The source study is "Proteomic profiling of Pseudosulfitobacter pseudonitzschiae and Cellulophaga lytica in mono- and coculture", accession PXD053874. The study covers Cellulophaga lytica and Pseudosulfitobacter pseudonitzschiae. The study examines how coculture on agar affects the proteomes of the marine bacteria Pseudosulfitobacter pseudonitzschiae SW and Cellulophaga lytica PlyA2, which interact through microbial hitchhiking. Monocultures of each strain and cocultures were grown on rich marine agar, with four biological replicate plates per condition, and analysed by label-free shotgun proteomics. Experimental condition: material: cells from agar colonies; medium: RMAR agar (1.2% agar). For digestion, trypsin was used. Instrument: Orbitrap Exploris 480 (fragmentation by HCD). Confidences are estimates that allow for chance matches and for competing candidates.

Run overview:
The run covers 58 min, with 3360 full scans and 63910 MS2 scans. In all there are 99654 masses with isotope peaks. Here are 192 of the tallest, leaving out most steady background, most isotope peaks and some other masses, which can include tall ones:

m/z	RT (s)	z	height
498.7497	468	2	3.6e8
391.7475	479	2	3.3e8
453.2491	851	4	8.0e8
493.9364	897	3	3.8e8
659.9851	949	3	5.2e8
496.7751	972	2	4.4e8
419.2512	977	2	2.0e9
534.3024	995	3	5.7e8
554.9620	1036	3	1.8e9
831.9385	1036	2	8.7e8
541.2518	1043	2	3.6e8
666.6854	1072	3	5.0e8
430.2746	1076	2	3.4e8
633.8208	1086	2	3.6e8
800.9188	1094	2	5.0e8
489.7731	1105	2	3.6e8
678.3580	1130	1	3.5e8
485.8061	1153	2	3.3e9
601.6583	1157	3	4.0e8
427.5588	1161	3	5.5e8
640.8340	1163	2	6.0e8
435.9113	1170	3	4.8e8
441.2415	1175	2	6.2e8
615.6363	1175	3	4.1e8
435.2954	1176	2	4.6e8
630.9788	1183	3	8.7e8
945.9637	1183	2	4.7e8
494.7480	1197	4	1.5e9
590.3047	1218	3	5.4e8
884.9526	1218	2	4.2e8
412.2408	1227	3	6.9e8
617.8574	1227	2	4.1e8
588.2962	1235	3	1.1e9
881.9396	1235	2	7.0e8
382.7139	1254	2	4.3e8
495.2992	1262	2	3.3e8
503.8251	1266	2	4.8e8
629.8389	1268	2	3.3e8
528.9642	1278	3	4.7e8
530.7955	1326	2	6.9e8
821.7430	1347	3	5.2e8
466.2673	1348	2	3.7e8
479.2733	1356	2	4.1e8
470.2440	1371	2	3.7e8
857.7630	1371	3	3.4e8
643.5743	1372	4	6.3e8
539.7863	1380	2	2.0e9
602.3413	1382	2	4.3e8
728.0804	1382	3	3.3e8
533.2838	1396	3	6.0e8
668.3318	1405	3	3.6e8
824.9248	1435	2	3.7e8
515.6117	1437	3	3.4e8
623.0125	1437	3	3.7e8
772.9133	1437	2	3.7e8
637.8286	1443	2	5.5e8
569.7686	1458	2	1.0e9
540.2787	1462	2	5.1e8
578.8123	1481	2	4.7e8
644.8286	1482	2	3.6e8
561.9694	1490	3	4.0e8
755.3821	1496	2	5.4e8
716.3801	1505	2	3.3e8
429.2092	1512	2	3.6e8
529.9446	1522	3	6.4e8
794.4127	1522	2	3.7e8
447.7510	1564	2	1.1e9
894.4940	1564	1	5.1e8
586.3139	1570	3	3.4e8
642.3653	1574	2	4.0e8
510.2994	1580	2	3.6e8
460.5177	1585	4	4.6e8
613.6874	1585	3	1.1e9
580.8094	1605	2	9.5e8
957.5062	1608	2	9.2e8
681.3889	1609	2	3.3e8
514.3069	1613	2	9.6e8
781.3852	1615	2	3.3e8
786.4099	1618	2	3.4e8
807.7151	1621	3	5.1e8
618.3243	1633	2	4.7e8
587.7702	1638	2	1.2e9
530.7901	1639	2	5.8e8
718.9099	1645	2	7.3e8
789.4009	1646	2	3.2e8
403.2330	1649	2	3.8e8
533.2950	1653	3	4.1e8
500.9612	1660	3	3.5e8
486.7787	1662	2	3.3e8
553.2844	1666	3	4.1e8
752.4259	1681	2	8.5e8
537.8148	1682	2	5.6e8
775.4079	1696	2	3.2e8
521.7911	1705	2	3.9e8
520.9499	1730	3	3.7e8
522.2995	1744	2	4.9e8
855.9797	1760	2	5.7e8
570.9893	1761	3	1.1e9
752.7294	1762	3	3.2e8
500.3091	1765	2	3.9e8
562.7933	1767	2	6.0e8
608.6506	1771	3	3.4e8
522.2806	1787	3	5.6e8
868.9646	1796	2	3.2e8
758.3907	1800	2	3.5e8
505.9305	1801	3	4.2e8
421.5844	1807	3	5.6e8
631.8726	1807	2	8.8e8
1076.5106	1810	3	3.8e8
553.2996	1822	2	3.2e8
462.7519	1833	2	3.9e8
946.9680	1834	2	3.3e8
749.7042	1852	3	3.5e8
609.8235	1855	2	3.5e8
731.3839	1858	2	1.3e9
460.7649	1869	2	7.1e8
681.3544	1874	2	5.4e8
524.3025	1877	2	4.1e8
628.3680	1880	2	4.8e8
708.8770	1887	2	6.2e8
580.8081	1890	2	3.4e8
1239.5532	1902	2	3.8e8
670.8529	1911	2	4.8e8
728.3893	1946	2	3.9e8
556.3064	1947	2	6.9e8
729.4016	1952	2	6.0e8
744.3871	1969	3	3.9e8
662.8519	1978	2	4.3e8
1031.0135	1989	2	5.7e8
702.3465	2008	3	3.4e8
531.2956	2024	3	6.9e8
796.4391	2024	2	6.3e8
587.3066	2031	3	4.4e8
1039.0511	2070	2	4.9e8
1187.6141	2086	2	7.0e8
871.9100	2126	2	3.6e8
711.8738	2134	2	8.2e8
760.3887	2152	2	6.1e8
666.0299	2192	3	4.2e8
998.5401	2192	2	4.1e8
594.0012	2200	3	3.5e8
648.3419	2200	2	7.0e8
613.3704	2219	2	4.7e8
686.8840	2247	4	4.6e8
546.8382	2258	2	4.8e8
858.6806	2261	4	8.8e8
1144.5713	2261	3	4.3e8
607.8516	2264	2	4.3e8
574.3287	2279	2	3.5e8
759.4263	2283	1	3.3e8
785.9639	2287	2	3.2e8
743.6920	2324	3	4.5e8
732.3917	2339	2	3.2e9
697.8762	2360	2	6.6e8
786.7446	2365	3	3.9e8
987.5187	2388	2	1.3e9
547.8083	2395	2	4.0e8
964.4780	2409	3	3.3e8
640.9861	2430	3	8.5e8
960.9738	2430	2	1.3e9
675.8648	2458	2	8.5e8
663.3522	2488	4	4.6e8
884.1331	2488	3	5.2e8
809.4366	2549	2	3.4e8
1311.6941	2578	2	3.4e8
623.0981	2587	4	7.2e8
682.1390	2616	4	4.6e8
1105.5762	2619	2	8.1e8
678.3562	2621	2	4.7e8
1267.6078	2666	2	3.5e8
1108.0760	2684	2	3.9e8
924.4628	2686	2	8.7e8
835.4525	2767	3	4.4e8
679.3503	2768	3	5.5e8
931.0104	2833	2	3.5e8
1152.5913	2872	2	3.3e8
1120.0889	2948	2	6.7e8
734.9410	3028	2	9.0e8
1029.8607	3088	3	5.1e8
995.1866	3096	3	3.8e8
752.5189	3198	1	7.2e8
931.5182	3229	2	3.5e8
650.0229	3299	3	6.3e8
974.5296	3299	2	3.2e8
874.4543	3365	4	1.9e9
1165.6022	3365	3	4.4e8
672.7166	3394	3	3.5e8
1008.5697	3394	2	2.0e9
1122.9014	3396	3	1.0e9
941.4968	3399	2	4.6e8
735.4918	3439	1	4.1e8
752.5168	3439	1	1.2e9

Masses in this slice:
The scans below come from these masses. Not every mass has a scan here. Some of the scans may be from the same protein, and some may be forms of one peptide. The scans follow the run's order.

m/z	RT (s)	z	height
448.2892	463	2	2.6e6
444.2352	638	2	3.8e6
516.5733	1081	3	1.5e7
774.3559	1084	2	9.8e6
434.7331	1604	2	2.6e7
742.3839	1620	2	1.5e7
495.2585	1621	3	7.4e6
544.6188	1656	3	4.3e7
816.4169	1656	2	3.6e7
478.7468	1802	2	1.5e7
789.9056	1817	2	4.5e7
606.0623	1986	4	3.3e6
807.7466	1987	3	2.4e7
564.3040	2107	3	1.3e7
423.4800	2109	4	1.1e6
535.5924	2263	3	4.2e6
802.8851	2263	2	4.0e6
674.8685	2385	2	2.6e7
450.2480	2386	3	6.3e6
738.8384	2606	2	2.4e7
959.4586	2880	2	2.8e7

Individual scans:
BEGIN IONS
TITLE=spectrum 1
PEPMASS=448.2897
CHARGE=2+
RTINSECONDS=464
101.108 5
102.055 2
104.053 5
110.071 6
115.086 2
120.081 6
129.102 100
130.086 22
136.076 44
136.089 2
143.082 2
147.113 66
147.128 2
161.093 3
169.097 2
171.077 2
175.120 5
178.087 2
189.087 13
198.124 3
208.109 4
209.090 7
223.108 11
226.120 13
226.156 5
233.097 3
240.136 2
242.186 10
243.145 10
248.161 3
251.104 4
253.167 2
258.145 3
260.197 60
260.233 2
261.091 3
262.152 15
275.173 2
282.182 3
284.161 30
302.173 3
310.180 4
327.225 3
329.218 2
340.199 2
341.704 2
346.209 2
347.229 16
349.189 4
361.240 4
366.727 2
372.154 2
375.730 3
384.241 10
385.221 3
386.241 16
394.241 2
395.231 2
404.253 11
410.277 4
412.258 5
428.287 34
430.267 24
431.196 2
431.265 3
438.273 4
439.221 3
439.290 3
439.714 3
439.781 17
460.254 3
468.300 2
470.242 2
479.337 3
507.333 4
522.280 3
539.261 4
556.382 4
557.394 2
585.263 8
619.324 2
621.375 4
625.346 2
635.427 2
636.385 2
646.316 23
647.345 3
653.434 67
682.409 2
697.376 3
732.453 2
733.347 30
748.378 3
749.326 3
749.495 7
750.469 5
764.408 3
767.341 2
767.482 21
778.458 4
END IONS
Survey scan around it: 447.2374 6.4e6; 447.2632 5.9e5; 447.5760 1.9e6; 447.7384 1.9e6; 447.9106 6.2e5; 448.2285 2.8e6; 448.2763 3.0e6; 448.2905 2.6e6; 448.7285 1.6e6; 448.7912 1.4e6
Labelled peaks: 147.113 y1; 260.197 y2; 428.287 y4; 556.382 y5; 653.434 y6; 327.225 y6++; 767.482 y7; 384.241 y7++; 243.145 b2; 340.199 b3; 636.385 b6; 129.102 y1-H2O; 130.086 y1-NH3; 242.186 y2-H2O; 410.277 y4-H2O; 375.730 y7-NH3++; 226.120 b2-NH3; 310.180 b6-NH3++; 366.727 b7-NH3++; 101.108 a1; 439.290 precursor-H2O++; 439.781 precursor-NH3++; 282.182 internal PAL; 507.333 internal PKPAL
Sequence: KNPKPALK
Estimated probability: 99%
Not ruled out: none
Protein: Peptidoglycan glycosyltransferase (Celly_1413, F0RHX6)

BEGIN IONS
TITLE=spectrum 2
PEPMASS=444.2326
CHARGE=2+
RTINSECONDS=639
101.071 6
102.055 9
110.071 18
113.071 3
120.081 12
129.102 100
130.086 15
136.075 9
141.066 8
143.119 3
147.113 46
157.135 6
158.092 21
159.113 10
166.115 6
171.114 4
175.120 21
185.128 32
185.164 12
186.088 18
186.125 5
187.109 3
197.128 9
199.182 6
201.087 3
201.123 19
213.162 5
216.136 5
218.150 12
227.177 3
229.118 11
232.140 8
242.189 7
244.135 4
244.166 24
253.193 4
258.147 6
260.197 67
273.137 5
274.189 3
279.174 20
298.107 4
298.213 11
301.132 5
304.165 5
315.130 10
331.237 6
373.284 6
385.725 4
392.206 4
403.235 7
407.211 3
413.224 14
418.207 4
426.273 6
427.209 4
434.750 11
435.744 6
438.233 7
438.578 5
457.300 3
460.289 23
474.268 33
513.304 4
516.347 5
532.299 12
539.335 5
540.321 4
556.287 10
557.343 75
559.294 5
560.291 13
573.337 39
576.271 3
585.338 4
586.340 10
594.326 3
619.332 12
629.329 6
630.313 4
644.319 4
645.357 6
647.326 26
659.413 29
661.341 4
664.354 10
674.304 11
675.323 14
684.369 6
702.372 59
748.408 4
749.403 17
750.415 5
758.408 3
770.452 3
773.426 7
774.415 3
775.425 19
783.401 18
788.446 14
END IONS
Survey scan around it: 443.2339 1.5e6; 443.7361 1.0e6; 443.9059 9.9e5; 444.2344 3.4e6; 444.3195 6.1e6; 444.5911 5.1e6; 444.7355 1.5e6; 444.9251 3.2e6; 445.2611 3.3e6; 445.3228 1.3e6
Labelled peaks: 175.120 y1; 304.165 y2; 403.235 y3; 474.268 y4; 573.337 y5; 702.372 y6; 773.426 y7; 186.088 b2; 315.130 b3; 684.369 y6-H2O; 298.107 b3-NH3; 158.092 a2; 102.055 immonium E
Sequence: NAEVAVER
Estimated probability: 99%
Not ruled out: none
Protein: Peptidoglycan glycosyltransferase (Celly_1413, F0RHX6)
Likely co-fragmented peptide: RQQFSKPSVVR, 3+, precursor 444.59. Ions: 274.189 y2; 413.224 b3; 460.289 y4; 557.343 y5; 647.326 b5; 775.425 b6

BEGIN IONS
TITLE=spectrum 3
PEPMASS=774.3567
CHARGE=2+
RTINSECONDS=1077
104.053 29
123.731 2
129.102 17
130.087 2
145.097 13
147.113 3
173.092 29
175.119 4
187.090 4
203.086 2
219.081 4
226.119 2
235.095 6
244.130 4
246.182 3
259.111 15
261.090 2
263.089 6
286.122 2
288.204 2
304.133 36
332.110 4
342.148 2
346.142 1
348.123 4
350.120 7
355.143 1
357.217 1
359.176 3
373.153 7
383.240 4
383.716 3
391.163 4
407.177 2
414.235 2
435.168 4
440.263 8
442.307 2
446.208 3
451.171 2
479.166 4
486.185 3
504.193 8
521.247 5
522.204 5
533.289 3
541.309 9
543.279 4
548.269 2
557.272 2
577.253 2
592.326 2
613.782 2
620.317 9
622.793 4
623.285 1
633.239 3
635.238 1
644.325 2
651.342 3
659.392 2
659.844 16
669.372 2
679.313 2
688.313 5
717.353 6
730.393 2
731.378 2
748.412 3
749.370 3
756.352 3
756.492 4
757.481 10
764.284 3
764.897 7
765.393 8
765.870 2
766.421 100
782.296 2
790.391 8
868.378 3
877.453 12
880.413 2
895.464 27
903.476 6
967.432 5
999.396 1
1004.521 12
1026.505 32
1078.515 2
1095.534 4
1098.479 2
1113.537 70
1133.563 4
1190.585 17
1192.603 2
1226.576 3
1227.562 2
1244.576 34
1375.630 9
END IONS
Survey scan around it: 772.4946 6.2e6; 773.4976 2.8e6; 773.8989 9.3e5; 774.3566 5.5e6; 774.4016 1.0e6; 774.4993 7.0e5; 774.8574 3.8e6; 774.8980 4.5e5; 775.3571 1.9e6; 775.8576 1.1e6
Labelled peaks: 147.113 y1; 246.182 y2; 383.240 y3; 440.263 y4; 541.309 y5; 669.372 y6; 766.421 y7; 383.716 y7++; 895.464 y8; 1026.505 y9; 1113.537 y10; 557.272 y10++; 1244.576 y11; 622.793 y11++; 1375.630 y12; 688.313 y12++; 173.092 b2; 304.133 b3; 435.168 b4; 522.204 b5; 782.296 b7; 129.102 y1-H2O; 130.087 y1-NH3; 748.412 y7-H2O; 877.453 y8-H2O; 1095.534 y10-H2O; 548.269 y10-H2O++; 1226.576 y11-H2O; 1227.562 y11-NH3; 613.782 y11-H2O++; 679.313 y12-H2O++; 286.122 b3-H2O; 504.193 b5-H2O; 635.238 b6-H2O; 764.284 b7-H2O; 145.097 a2; 407.177 a4; 203.086 internal AM; 219.081 internal MS; 226.119 internal PQ; 235.095 internal MM-CO; 261.090 internal ME; 263.089 internal MM; 332.110 internal MMS-H2O; 348.123 internal SME; 350.120 internal MMS; 479.166 internal MSME; 521.247 internal PQTGH; 620.317 internal PQTGHV; 104.053 immonium M
Sequence: TAMMSMEPQTGHVK
Estimated probability: 99%
Not ruled out: none
Protein: Peptidoglycan glycosyltransferase (Celly_1413, F0RHX6)

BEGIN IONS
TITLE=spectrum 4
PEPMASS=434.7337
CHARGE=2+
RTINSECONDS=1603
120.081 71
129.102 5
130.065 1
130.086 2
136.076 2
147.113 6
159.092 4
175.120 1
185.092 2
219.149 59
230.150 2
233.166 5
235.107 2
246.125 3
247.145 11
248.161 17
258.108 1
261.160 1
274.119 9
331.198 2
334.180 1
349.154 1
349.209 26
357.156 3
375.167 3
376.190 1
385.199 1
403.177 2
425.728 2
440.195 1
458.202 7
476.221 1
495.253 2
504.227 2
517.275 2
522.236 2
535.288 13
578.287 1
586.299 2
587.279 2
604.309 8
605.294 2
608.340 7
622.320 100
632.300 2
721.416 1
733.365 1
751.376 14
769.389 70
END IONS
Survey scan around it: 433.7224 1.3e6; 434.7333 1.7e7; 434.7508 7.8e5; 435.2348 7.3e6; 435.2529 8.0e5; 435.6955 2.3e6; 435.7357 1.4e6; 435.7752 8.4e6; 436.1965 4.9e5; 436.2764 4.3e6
Labelled peaks: 147.113 y1; 248.161 y2; 349.209 y3; 535.288 y4; 622.320 y5; 769.389 y6; 385.199 y6++; 247.145 b2; 334.180 b3; 129.102 y1-H2O; 130.086 y1-NH3; 230.150 y2-H2O; 331.198 y3-H2O; 517.275 y4-H2O; 604.309 y5-H2O; 605.294 y5-NH3; 751.376 y6-H2O; 376.190 y6-H2O++; 219.149 a2; 425.728 precursor-H2O++; 235.107 internal FS; 246.125 internal SW-CO; 274.119 internal SW; 357.156 internal SWT-H2O; 375.167 internal SWT; 522.236 internal FSWT; 120.081 immonium F; 159.092 immonium W
Sequence: VFSWTTK
Estimated probability: 99%
Not ruled out: none
Protein: Peptidoglycan glycosyltransferase (Celly_1413, F0RHX6)

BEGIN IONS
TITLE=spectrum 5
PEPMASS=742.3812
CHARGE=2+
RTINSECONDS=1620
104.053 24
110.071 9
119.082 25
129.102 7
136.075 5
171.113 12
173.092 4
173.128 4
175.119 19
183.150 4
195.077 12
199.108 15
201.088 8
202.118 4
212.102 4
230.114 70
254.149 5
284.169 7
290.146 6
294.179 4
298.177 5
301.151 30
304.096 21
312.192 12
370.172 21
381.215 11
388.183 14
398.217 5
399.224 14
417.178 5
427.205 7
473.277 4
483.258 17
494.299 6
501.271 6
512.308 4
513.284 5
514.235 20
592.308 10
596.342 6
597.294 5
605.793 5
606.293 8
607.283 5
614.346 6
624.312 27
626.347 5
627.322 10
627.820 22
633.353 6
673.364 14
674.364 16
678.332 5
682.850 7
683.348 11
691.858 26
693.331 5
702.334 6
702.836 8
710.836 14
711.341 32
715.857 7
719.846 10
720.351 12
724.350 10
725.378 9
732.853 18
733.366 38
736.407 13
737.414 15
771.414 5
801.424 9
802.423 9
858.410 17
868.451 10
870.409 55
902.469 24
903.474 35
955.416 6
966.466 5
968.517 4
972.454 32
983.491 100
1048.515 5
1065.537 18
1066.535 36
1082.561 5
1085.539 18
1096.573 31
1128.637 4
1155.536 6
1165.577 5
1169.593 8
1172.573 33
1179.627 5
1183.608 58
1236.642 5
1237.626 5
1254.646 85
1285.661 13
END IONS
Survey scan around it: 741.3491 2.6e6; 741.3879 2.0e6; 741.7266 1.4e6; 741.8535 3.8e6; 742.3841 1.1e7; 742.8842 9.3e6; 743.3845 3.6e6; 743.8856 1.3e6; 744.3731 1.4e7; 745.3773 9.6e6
Labelled peaks: 284.169 y2; 398.217 y3; 624.312 y5; 711.341 y6; 858.410 y7; 972.454 y8; 1085.539 y9; 1172.573 y10; 1285.661 y11; 691.858 y12++; 199.108 b2; 312.192 b3; 399.224 b4; 512.308 b5; 626.347 b6; 129.102 y1-H2O; 607.283 y5-NH3; 693.331 y6-H2O; 1155.536 y10-NH3; 682.850 y12-H2O++; 683.348 y12-NH3++; 294.179 b3-H2O; 381.215 b4-H2O; 494.299 b5-H2O; 171.113 a2; 298.177 internal PLS; 110.071 immonium H
Sequence: TPLSLNFSPENHK
Estimated probability: 99%
Not ruled out: none
Protein: Peptidoglycan glycosyltransferase (Celly_1413, F0RHX6)

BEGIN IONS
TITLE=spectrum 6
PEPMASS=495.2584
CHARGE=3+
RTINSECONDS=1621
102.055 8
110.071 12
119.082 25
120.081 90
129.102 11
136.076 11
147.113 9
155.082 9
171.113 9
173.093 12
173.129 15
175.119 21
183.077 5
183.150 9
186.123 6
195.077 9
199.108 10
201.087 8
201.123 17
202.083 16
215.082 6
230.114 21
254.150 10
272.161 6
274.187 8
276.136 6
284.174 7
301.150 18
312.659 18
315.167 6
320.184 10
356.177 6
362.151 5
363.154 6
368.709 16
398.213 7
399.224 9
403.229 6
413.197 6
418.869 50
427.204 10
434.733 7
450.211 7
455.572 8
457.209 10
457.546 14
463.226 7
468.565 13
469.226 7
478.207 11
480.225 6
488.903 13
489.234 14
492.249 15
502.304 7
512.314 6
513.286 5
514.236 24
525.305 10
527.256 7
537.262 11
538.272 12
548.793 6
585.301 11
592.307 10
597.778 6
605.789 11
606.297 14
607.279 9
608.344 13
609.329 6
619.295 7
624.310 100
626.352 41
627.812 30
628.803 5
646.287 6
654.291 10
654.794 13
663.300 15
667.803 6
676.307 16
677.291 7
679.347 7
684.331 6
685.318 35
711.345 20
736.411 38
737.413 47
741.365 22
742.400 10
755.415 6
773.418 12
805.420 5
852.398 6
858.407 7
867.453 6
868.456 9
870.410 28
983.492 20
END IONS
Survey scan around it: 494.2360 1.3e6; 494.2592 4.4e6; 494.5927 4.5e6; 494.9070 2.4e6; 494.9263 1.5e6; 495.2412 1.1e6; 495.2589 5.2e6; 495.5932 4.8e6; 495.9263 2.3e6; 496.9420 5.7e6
Same neutral mass as scan 5, at another charge and at about the same time. The peaks in common include scan 5's b4, b5, b6, y2, y3, y5, y6 and y7.
Labelled peaks: 147.113 y1; 284.174 y2; 398.213 y3; 527.256 y4; 624.310 y5; 312.659 y5++; 711.345 y6; 356.177 y6++; 858.407 y7; 199.108 b2; 399.224 b4; 512.314 b5; 626.352 b6; 773.418 b7; 129.102 y1-H2O; 606.297 y5-H2O; 607.279 y5-NH3; 608.344 b6-H2O; 609.329 b6-NH3; 755.415 b7-H2O; 171.113 a2; 315.167 internal SLN; 478.207 internal PENH; 525.305 internal PLSLN; 102.055 immonium E; 110.071 immonium H; 120.081 immonium F
Sequence: TPLSLNFSPENHK
Estimated probability: 99%
Not ruled out: none
Protein: Peptidoglycan glycosyltransferase (Celly_1413, F0RHX6)

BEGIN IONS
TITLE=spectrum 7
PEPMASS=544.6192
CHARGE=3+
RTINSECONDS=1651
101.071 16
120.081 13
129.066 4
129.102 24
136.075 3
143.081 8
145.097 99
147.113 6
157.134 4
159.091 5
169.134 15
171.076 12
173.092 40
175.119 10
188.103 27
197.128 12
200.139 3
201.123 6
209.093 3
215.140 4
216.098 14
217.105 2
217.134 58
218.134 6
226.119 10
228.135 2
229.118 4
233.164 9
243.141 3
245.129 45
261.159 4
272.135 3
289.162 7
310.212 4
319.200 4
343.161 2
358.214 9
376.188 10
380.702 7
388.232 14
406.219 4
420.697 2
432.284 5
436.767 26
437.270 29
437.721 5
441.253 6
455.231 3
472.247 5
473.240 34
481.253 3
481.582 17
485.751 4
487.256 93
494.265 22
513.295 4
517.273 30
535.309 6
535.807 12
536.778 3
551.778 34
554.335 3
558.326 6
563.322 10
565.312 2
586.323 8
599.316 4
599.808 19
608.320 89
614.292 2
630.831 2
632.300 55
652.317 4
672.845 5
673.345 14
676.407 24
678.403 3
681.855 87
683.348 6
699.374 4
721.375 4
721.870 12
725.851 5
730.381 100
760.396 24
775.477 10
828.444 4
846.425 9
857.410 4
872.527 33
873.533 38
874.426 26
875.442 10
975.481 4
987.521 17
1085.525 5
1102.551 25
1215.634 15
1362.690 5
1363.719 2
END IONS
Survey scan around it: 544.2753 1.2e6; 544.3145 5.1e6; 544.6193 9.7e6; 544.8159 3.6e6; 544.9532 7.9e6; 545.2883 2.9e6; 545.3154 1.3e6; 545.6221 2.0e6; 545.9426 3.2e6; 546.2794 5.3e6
Labelled peaks: 175.119 y1; 289.162 y2; 388.232 y3; 517.273 y4; 632.300 y5; 760.396 y6; 380.702 y6++; 437.721 y7++; 987.521 y8; 494.265 y8++; 1102.551 y9; 551.778 y9++; 1215.634 y10; 608.320 y10++; 1362.690 y11; 681.855 y11++; 730.381 y12++; 487.256 y12+++; 173.092 b2; 272.135 y2-NH3; 614.292 y5-H2O; 857.410 y7-NH3; 485.751 y8-NH3++; 1085.525 y9-NH3; 599.316 y10-H2O++; 599.808 y10-NH3++; 672.845 y11-H2O++; 673.345 y11-NH3++; 721.375 y12-H2O++; 721.870 y12-NH3++; 145.097 a2; 200.139 internal LN-CO; 201.123 internal LD-CO; 217.134 internal PF-CO; 228.135 internal LN; 229.118 internal LD; 233.164 internal FL-CO; 245.129 internal PF; 261.159 internal FL; 343.161 internal DLN; 358.214 internal PFL; 376.188 internal FLD; 473.240 internal PFLD; 586.323 internal PFLDL; 120.081 immonium F
Sequence: TAPFLDLNKDEVNR
Estimated probability: 99%
Not ruled out: none
Protein: Peptidoglycan glycosyltransferase (Celly_1413, F0RHX6)
Likely co-fragmented peptide: NTPVIMLTAK, 2+, precursor 544.31. Ions: 147.113 y1; 216.098 b2; 319.200 y3; 432.284 y4; 563.322 y5; 676.407 y6; 775.477 y7; 872.527 y8

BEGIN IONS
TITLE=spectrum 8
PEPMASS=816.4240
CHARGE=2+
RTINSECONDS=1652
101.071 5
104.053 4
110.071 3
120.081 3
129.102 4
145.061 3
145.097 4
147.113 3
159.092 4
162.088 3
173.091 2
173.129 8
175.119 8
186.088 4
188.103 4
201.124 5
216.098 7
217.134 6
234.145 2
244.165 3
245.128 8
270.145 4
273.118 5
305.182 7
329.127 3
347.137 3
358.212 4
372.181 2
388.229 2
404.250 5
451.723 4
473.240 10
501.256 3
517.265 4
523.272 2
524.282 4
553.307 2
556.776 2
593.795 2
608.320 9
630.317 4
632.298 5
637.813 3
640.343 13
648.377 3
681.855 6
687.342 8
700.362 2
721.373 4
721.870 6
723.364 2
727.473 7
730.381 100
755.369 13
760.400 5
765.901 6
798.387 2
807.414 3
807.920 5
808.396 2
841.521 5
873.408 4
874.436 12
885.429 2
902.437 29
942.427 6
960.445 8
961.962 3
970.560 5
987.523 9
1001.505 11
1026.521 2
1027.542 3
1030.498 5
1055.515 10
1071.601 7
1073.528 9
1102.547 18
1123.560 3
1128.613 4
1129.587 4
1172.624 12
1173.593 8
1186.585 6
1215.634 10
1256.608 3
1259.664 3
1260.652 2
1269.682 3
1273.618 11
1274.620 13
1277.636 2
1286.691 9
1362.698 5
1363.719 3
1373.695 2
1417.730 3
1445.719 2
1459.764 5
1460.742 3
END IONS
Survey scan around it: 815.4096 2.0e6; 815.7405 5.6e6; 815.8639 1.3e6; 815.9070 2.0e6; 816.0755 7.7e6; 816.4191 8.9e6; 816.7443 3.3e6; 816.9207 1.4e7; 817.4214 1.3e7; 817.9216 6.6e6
Same neutral mass as scan 7, at another charge and at about the same time. Recurring here: that scan's y6, y8, y9, y10, y10++, y11, y11++ and y12++.
Labelled peaks: 175.119 y1; 388.229 y3; 632.298 y5; 760.400 y6; 874.436 y7; 987.523 y8; 1102.547 y9; 1215.634 y10; 608.320 y10++; 1362.698 y11; 681.855 y11++; 1459.764 y12; 730.381 y12++; 765.901 y13++; 173.091 b2; 270.145 b3; 721.373 y12-H2O++; 721.870 y12-NH3++; 145.097 a2; 807.414 precursor-H2O++; 358.212 internal PFL; 473.240 internal PFLD; 700.362 internal PFLDLN; 120.081 immonium F; 807.920 precursor-H2O++ isotope
Sequence: TAPFLDLNKDEVNR
Estimated probability: 99%
Not ruled out: none
Protein: Peptidoglycan glycosyltransferase (Celly_1413, F0RHX6)
Likely co-fragmented peptide: TVSVHYEGSLVSGQVFDSSYKR, 3+, precursor 815.74. Ions: 201.124 b2; 524.282 b5; 553.307 y4; 640.343 y5; 687.342 b6; 755.369 y6; 873.408 b8; 902.437 y7; 960.445 b9; 1001.505 y8; 1073.528 b10; 1186.585 y10; 1273.618 y11

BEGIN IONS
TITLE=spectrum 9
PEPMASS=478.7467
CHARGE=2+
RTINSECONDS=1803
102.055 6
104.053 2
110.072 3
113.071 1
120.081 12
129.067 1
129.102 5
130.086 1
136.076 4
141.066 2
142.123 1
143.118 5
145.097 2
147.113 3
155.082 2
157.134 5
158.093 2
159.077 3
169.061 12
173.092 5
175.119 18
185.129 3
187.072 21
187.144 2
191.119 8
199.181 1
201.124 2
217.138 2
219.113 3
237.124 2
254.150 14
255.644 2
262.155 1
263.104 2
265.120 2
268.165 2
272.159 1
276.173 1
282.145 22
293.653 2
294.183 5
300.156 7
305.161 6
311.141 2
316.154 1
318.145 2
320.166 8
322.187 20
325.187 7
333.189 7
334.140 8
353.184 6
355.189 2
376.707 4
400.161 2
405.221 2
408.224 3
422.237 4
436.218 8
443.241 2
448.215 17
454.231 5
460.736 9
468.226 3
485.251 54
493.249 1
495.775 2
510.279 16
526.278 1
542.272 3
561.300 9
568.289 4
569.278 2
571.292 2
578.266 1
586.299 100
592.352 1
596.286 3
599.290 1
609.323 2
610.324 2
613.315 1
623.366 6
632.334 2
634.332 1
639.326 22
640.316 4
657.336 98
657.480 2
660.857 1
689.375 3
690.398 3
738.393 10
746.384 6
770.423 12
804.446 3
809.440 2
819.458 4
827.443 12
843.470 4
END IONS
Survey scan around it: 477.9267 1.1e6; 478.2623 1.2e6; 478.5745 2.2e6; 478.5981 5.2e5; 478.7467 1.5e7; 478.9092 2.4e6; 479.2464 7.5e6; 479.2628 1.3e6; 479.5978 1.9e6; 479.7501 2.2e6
Labelled peaks: 175.119 y1; 322.187 y2; 485.251 y3; 586.299 y4; 293.653 y4++; 657.336 y5; 770.423 y6; 827.443 y7; 187.072 b2; 300.156 b3; 158.093 y1-NH3; 305.161 y2-NH3; 468.226 y3-NH3; 568.289 y4-H2O; 569.278 y4-NH3; 639.326 y5-H2O; 640.316 y5-NH3; 320.166 y5-H2O++; 376.707 y6-H2O++; 405.221 y7-H2O++; 169.061 b2-H2O; 282.145 b3-H2O; 353.184 b4-H2O; 454.231 b5-H2O; 102.055 a1; 159.077 a2; 272.159 a3; 145.097 internal AT-CO; 155.082 internal AT-H2O; 157.134 internal LA-CO; 173.092 internal AT; 185.129 internal LA; 237.124 internal TY-CO; 265.120 internal TY; 311.141 internal YF; 120.081 immonium F; 136.076 immonium Y
Sequence: EGLATYFR
Estimated probability: 99%
Not ruled out: none
Protein: Peptidoglycan glycosyltransferase (Celly_1413, F0RHX6)

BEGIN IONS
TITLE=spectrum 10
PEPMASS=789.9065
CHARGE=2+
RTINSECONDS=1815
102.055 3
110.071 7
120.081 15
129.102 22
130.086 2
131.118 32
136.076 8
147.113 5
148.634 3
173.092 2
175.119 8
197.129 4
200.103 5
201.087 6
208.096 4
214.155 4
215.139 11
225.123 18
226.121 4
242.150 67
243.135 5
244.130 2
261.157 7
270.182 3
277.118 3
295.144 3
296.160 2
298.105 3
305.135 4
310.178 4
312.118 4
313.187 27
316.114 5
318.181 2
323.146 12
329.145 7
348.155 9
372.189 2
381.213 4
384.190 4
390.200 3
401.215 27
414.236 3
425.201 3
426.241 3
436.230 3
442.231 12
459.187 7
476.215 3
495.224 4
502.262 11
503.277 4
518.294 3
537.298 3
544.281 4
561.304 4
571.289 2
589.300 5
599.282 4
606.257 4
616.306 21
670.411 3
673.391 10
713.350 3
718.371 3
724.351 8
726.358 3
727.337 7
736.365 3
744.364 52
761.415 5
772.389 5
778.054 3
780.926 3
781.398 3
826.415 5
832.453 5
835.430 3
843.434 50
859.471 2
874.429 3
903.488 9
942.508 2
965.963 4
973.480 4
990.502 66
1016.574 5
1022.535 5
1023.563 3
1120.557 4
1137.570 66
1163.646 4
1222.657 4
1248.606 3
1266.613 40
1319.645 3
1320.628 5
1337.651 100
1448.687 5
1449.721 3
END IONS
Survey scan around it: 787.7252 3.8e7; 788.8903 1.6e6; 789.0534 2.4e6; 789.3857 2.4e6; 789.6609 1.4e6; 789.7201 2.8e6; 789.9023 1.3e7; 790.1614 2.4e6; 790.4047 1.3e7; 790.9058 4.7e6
Labelled peaks: 175.119 y1; 401.215 y3; 502.262 y4; 616.306 y5; 744.364 y6; 843.434 y7; 990.502 y8; 1137.570 y9; 1266.613 y10; 1337.651 y11; 242.150 b2; 313.187 b3; 442.231 b4; 589.300 b5; 736.365 b6; 835.430 b7; 384.190 y3-NH3; 599.282 y5-NH3; 726.358 y6-H2O; 727.337 y6-NH3; 973.480 y8-NH3; 1248.606 y10-H2O; 1319.645 y11-H2O; 1320.628 y11-NH3; 1448.687 y12-NH3; 724.351 y12-H2O++; 225.123 b2-NH3; 296.160 b3-NH3; 425.201 b4-NH3; 571.289 b5-H2O; 214.155 a2; 414.236 a4; 561.304 a5; 173.092 internal AE-CO; 200.103 internal QA; 201.087 internal AE; 277.118 internal EF; 295.144 internal FF; 329.145 internal QAE; 348.155 internal AEF; 476.215 internal QAEF; 495.224 internal AEFF; 102.055 immonium E; 120.081 immonium F
Sequence: LQAEFFVQNTPER
Estimated probability: 90%
Not ruled out: none
Protein: Peptidoglycan glycosyltransferase (Celly_1413, F0RHX6)

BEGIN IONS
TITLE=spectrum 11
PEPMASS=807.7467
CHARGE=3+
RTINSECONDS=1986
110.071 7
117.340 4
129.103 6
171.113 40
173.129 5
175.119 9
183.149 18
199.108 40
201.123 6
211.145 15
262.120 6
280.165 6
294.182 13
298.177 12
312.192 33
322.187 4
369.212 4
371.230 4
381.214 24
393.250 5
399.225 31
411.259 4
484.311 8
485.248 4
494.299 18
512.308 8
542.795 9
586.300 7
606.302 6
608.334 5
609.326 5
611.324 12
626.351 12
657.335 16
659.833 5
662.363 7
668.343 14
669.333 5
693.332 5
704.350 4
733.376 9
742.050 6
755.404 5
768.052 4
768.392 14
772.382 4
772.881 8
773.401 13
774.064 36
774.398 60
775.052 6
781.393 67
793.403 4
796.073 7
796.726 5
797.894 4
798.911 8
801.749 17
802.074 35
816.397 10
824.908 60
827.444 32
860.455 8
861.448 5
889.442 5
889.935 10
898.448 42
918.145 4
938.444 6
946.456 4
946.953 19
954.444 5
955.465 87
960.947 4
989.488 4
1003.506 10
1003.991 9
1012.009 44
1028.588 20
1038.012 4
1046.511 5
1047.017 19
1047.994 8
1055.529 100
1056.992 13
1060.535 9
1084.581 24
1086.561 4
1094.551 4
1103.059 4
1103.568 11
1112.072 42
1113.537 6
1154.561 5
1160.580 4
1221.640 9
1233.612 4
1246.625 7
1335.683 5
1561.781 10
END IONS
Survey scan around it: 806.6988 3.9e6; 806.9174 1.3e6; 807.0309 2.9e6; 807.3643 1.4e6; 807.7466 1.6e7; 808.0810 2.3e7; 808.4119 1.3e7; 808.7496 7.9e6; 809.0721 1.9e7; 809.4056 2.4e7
Against scan 6, the neutral mass is about 937.46 Da heavier. The peaks in common include scan 6's b2, b4, b5 and b6. Shifted by that mass, divided by the ion's charge: scan 6's y1 to 1084.581 (y9 here), y2 to 1221.640 (y10 here), y3 to 1335.683 (y11 here), y5 to 1561.781 (y13 here), y5++ to 781.393 (y13++ here).
Labelled peaks: 175.119 y1; 322.187 y2; 485.248 y3; 586.300 y4; 657.335 y5; 827.444 y7; 1084.581 y9; 542.795 y9++; 1221.640 y10; 611.324 y10++; 1335.683 y11; 668.343 y11++; 1561.781 y13; 781.393 y13++; 824.908 y14++; 898.448 y15++; 955.465 y16++; 1012.009 y17++; 1055.529 y18++; 1112.072 y19++; 1160.580 y20++; 774.064 y20+++; 199.108 b2; 312.192 b3; 399.225 b4; 512.308 b5; 626.351 b6; 860.455 b8; 1086.561 b10; 669.333 b12++; 733.376 b13++; 797.894 b14++; 659.833 y11-NH3++; 772.382 y13-H2O++; 772.881 y13-NH3++; 816.397 y14-NH3++; 889.442 y15-H2O++; 889.935 y15-NH3++; 946.456 y16-H2O++; 946.953 y16-NH3++; 1003.506 y17-NH3++; 1046.511 y18-H2O++; 1047.017 y18-NH3++; 1103.059 y19-H2O++; 294.182 b3-H2O; 381.214 b4-H2O; 494.299 b5-H2O; 608.334 b6-H2O; 609.326 b6-NH3; 755.404 b7-H2O; 171.113 a2; 371.230 a4; 484.311 a5; 801.749 precursor-H2O+++; 802.074 precursor-NH3+++; 173.129 internal LS-CO; 183.149 internal PL-CO; 201.123 internal LS; 211.145 internal PL; 262.120 internal NF; 280.165 internal PLS-H2O; 298.177 internal PLS; 411.259 internal PLSL; 606.302 internal PENHK; 110.071 immonium H; 774.398 y20+++ isotope
Sequence: TPLSLNFSPENHKEGLATYFR
Estimated probability: 99%
Not ruled out: none
Protein: Peptidoglycan glycosyltransferase (Celly_1413, F0RHX6)

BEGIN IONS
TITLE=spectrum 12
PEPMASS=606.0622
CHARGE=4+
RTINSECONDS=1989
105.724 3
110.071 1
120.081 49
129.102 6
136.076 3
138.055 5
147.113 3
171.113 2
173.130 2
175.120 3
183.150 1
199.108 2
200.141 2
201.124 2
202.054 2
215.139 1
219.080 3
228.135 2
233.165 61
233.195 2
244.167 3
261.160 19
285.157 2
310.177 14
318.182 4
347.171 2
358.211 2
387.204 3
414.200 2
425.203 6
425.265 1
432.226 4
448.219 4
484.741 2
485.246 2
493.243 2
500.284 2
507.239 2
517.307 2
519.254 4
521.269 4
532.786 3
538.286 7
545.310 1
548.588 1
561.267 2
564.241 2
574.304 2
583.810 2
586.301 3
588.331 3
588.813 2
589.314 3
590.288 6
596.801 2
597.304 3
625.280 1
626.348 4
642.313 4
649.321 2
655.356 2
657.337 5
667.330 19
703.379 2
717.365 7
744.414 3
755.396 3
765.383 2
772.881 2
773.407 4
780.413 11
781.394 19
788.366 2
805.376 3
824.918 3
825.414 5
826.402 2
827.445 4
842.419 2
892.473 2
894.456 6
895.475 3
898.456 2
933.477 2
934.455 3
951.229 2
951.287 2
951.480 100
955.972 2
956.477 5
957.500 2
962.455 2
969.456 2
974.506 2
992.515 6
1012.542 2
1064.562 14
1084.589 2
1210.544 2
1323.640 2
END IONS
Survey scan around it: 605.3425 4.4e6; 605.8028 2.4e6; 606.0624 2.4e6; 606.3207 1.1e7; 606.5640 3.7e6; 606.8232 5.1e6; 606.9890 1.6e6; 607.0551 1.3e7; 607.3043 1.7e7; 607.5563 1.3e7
Same neutral mass as scan 11, in a different charge state and at about the same time. Shared peaks include that scan's y3, y4, y5, y7, y9, y13++, y14++ and y15++.
Labelled peaks: 175.120 y1; 485.246 y3; 586.301 y4; 657.337 y5; 827.445 y7; 956.477 y8; 1084.589 y9; 781.394 y13++; 521.269 y13+++; 824.918 y14++; 898.456 y15++; 199.108 b2; 626.348 b6; 773.407 b7; 957.500 b9; 826.402 b15++; 772.881 y13-NH3++; 755.396 b7-H2O; 171.113 a2; 110.071 immonium H; 120.081 immonium F; 136.076 immonium Y; 825.414 y14++ isotope
Sequence: TPLSLNFSPENHKEGLATYFR
Estimated probability: 99%
Not ruled out: none
Protein: Peptidoglycan glycosyltransferase (Celly_1413, F0RHX6)
Likely co-fragmented peptide: MSHAHPTFTEAIKEAALAATGDR, 4+, precursor 607.05. Ions: 219.080 b2; 347.171 y3; 448.219 y4; 519.254 y5; 590.288 y6; 703.379 y7

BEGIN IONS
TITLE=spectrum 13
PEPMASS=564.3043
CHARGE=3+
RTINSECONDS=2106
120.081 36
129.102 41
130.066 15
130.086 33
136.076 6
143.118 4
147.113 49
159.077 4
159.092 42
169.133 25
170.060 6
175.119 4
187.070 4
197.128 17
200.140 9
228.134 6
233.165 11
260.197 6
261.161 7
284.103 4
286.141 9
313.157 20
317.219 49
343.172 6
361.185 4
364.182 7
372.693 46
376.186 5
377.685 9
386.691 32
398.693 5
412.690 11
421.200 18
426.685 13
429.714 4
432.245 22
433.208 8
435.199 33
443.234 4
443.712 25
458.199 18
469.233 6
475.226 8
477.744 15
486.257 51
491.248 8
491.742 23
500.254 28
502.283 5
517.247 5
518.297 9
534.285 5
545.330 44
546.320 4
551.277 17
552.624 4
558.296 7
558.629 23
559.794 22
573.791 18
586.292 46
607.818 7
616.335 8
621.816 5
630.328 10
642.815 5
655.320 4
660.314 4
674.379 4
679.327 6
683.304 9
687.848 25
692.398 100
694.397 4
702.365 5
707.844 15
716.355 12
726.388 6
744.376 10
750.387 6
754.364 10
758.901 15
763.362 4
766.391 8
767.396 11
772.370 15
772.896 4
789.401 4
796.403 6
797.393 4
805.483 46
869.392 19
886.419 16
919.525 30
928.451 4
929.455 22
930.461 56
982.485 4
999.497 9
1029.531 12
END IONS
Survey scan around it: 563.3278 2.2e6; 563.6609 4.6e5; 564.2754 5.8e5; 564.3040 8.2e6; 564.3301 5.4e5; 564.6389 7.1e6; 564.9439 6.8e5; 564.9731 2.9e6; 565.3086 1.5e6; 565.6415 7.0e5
Labelled peaks: 147.113 y1; 260.197 y2; 317.219 y3; 432.245 y4; 545.330 y5; 692.398 y6; 805.483 y7; 919.525 y8; 502.283 y12+++; 187.070 b2; 343.172 b3; 458.199 b4; 586.292 b5; 772.370 b6; 386.691 b6++; 886.419 b7; 443.712 b7++; 999.497 b8; 500.254 b8++; 573.791 b9++; 630.328 b10++; 687.848 b11++; 716.355 b12++; 772.896 b13++; 129.102 y1-H2O; 130.086 y1-NH3; 754.364 b6-H2O; 377.685 b6-H2O++; 869.392 b7-NH3; 435.199 b7-NH3++; 491.248 b8-H2O++; 491.742 b8-NH3++; 621.816 b10-NH3++; 679.327 b11-NH3++; 707.844 b12-NH3++; 159.077 a2; 744.376 a6; 558.296 precursor-H2O+++; 558.629 precursor-NH3+++; 200.140 internal NL-CO; 228.134 internal NL; 233.165 internal LF-CO; 261.161 internal LF; 286.141 internal LDG; 376.186 internal FLD; 433.208 internal FLDG; 120.081 immonium F; 159.092 immonium W
Sequence: GERDKWNLFLDGLK
Estimated probability: 99%
Not ruled out: none
Protein: Peptidoglycan glycosyltransferase (Celly_1413, F0RHX6)

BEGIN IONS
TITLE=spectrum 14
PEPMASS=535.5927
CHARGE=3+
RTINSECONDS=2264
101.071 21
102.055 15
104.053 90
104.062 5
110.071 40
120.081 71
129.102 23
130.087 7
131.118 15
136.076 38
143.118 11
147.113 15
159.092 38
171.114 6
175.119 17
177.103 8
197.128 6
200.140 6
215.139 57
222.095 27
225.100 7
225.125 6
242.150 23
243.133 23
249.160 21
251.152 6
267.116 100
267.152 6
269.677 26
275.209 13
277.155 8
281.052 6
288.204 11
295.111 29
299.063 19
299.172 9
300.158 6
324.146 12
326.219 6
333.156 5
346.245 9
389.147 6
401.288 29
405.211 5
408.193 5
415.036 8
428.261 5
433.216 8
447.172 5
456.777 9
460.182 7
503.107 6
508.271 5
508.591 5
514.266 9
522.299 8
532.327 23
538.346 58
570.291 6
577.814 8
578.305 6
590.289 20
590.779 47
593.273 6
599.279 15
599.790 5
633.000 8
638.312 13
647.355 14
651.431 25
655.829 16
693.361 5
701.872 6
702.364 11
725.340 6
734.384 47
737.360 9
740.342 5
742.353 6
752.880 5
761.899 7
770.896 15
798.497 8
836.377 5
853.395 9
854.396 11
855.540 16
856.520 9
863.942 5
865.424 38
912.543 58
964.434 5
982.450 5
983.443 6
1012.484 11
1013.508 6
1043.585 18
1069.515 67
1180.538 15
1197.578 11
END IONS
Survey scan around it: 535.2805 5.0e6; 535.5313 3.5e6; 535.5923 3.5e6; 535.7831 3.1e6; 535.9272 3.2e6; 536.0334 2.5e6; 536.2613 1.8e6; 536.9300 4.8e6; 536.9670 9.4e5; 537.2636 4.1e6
Labelled peaks: 147.113 y1; 275.209 y2; 346.245 y3; 532.327 y4; 647.355 y5; 734.384 y6; 865.424 y7; 433.216 y7++; 1012.484 y8; 1069.515 y9; 1197.578 y10; 599.279 y10++; 655.829 y11++; 737.360 y12++; 295.111 b2; 408.193 b3; 593.273 b5; 740.342 b6; 129.102 y1-H2O; 130.087 y1-NH3; 1180.538 y10-NH3; 590.289 y10-H2O++; 590.779 y10-NH3++; 267.116 a2; 200.140 internal AK; 242.150 internal LQ; 249.160 internal YL-CO; 277.155 internal YL; 299.172 internal LQG; 333.156 internal QGF; 389.147 internal SDW; 405.211 internal YLQ; 460.182 internal SDWA; 101.071 immonium Q; 104.053 immonium M; 120.081 immonium F; 136.076 immonium Y; 159.092 immonium W
Sequence: MYLQGFMSDWAKK
Estimated probability: 99%
Not ruled out: none
Protein: Peptidoglycan glycosyltransferase (Celly_1413, F0RHX6)
Likely co-fragmented peptide: LEGIWHSGSQMGGFIHLLR, 4+, precursor 535.28. Ions: 175.119 y1; 243.133 b2; 288.204 y2; 300.158 b3; 401.288 y3; 538.346 y4; 651.431 y5; 798.497 y6; 912.543 y8; 1043.585 y9

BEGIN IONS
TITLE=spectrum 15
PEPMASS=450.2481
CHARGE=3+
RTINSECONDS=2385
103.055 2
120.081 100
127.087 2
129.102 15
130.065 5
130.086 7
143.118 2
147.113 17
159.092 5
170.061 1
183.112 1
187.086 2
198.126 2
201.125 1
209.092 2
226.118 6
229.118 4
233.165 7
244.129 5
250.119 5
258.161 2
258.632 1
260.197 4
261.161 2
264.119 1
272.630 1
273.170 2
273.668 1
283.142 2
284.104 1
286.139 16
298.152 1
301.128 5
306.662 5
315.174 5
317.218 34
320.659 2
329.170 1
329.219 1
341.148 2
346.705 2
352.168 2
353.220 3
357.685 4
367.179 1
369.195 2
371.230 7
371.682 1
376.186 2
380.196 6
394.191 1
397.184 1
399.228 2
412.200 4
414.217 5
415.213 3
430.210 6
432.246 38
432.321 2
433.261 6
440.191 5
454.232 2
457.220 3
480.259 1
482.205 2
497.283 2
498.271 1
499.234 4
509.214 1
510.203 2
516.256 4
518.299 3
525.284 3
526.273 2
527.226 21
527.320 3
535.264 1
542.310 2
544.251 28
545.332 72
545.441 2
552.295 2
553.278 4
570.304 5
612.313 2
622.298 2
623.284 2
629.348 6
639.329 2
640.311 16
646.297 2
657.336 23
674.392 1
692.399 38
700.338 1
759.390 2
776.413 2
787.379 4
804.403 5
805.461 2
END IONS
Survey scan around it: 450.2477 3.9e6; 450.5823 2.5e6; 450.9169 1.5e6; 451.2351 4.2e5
Relative to scan 13, the neutral mass is about 342.17 Da lighter. Shared peaks include that scan's y1, y2, y3, y4, y5 and y6. Shifted by that mass, divided by the ion's charge: that scan's b5 to 244.129 (b2 here), b6 to 430.210 (b3 here), b7 to 544.251 (b4 here), b7++ to 272.630 (b4++ here), b8 to 657.336 (b5 here).
Labelled peaks: 147.113 y1; 260.197 y2; 317.218 y3; 432.246 y4; 545.332 y5; 273.170 y5++; 692.399 y6; 346.705 y6++; 244.129 b2; 430.210 b3; 544.251 b4; 272.630 b4++; 657.336 b5; 329.170 b5++; 804.403 b6; 129.102 y1-H2O; 130.086 y1-NH3; 415.213 y4-NH3; 527.320 y5-H2O; 674.392 y6-H2O; 226.118 b2-H2O; 412.200 b3-H2O; 527.226 b4-NH3; 264.119 b4-NH3++; 639.329 b5-H2O; 640.311 b5-NH3; 320.659 b5-NH3++; 787.379 b6-NH3; 394.191 b6-NH3++; 516.256 a4; 776.413 a6; 201.125 internal LD-CO; 229.118 internal LD; 233.165 internal LF-CO; 261.161 internal LF; 286.139 internal LDG; 301.128 internal WN; 376.186 internal FLD; 414.217 internal WNL; 542.310 internal KWNL; 120.081 immonium F; 159.092 immonium W
Sequence: DKWNLFLDGLK
Estimated probability: 99%
Not ruled out: none
Protein: Peptidoglycan glycosyltransferase (Celly_1413, F0RHX6)

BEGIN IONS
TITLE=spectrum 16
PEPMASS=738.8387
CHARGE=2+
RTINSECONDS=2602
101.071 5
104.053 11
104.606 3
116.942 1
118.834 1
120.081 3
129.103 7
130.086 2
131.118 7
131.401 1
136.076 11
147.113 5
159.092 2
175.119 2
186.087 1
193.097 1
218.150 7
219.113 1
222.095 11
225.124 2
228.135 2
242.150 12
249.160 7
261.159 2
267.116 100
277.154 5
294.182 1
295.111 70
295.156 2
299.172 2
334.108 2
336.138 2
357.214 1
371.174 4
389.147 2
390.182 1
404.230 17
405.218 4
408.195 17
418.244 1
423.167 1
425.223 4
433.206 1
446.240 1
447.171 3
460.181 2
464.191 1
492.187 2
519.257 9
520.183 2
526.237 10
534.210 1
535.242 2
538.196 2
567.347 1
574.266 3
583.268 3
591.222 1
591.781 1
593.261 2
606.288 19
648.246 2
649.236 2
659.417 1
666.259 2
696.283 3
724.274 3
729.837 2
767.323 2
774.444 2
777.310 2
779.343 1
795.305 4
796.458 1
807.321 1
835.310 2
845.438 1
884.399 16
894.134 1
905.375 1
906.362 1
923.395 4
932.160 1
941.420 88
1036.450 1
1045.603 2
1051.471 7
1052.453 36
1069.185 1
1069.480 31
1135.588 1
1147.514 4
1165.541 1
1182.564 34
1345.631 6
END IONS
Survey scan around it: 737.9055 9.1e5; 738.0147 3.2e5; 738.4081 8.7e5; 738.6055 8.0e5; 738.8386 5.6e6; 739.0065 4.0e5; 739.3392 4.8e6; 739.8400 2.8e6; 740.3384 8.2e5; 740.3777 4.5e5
Against scan 14, this peptide measures about 128.09 Da lighter. Recurring here: scan 14's b2, b3 and y1. Shifted by that mass: that scan's y3 to 218.150 (y2 here), y4 to 404.230 (y3 here), y5 to 519.257 (y4 here), y6 to 606.288 (y5 here), y8 to 884.399 (y7 here).
Labelled peaks: 147.113 y1; 218.150 y2; 404.230 y3; 519.257 y4; 606.288 y5; 884.399 y7; 941.420 y8; 1069.480 y9; 535.242 y9++; 1182.564 y10; 591.781 y10++; 1345.631 y11; 295.111 b2; 408.195 b3; 129.103 y1-H2O; 130.086 y1-NH3; 1051.471 y9-H2O; 1052.453 y9-NH3; 526.237 y9-H2O++; 1165.541 y10-NH3; 583.268 y10-NH3++; 390.182 b3-H2O; 267.116 a2; 729.837 precursor-H2O++; 186.087 internal QG; 242.150 internal LQ; 249.160 internal YL-CO; 277.154 internal YL; 299.172 internal LQG; 334.108 internal MSD; 336.138 internal GFM; 389.147 internal SDW; 423.167 internal GFMS; 446.240 internal LQGF; 460.181 internal SDWA; 520.183 internal MSDW; 101.071 immonium Q; 104.053 immonium M; 120.081 immonium F; 136.076 immonium Y; 159.092 immonium W
Sequence: MYLQGFMSDWAK
Estimated probability: 99%
Not ruled out: none
Protein: Peptidoglycan glycosyltransferase (Celly_1413, F0RHX6)

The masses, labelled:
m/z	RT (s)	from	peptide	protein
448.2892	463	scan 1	KNPKPALK	Peptidoglycan glycosyltransferase (F0RHX6)
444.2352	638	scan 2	NAEVAVER	Peptidoglycan glycosyltransferase (F0RHX6)
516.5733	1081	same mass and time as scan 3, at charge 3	TAMMSMEPQTGHVK	Peptidoglycan glycosyltransferase (F0RHX6)
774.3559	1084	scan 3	TAMMSMEPQTGHVK	Peptidoglycan glycosyltransferase (F0RHX6)
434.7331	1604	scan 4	VFSWTTK	Peptidoglycan glycosyltransferase (F0RHX6)
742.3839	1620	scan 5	TPLSLNFSPENHK	Peptidoglycan glycosyltransferase (F0RHX6)
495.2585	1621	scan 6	TPLSLNFSPENHK	Peptidoglycan glycosyltransferase (F0RHX6)
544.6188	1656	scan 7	TAPFLDLNKDEVNR	Peptidoglycan glycosyltransferase (F0RHX6)
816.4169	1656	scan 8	TAPFLDLNKDEVNR	Peptidoglycan glycosyltransferase (F0RHX6)
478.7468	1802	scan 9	EGLATYFR	Peptidoglycan glycosyltransferase (F0RHX6)
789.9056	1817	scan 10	LQAEFFVQNTPER	Peptidoglycan glycosyltransferase (F0RHX6)
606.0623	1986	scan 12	TPLSLNFSPENHKEGLATYFR	Peptidoglycan glycosyltransferase (F0RHX6)
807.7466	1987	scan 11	TPLSLNFSPENHKEGLATYFR	Peptidoglycan glycosyltransferase (F0RHX6)
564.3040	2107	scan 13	GERDKWNLFLDGLK	Peptidoglycan glycosyltransferase (F0RHX6)
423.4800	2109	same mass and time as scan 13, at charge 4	GERDKWNLFLDGLK	Peptidoglycan glycosyltransferase (F0RHX6)
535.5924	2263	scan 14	MYLQGFMSDWAKK	Peptidoglycan glycosyltransferase (F0RHX6)
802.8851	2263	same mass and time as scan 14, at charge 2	MYLQGFMSDWAKK	Peptidoglycan glycosyltransferase (F0RHX6)
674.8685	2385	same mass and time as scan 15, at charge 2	DKWNLFLDGLK	Peptidoglycan glycosyltransferase (F0RHX6)
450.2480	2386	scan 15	DKWNLFLDGLK	Peptidoglycan glycosyltransferase (F0RHX6)
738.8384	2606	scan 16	MYLQGFMSDWAK	Peptidoglycan glycosyltransferase (F0RHX6)
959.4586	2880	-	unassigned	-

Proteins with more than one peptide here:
- Scans 1, 2, 3, 4, 5, 6, 7, 8, 9, 10, 11, 12, 13, 14, 15 and 16: 13 peptides of Peptidoglycan glycosyltransferase (Celly_1413, F0RHX6). These scans cover residues 262-316, 328-335, 340-352, 355-368, 405-411 and 434-447 of its 780 residues.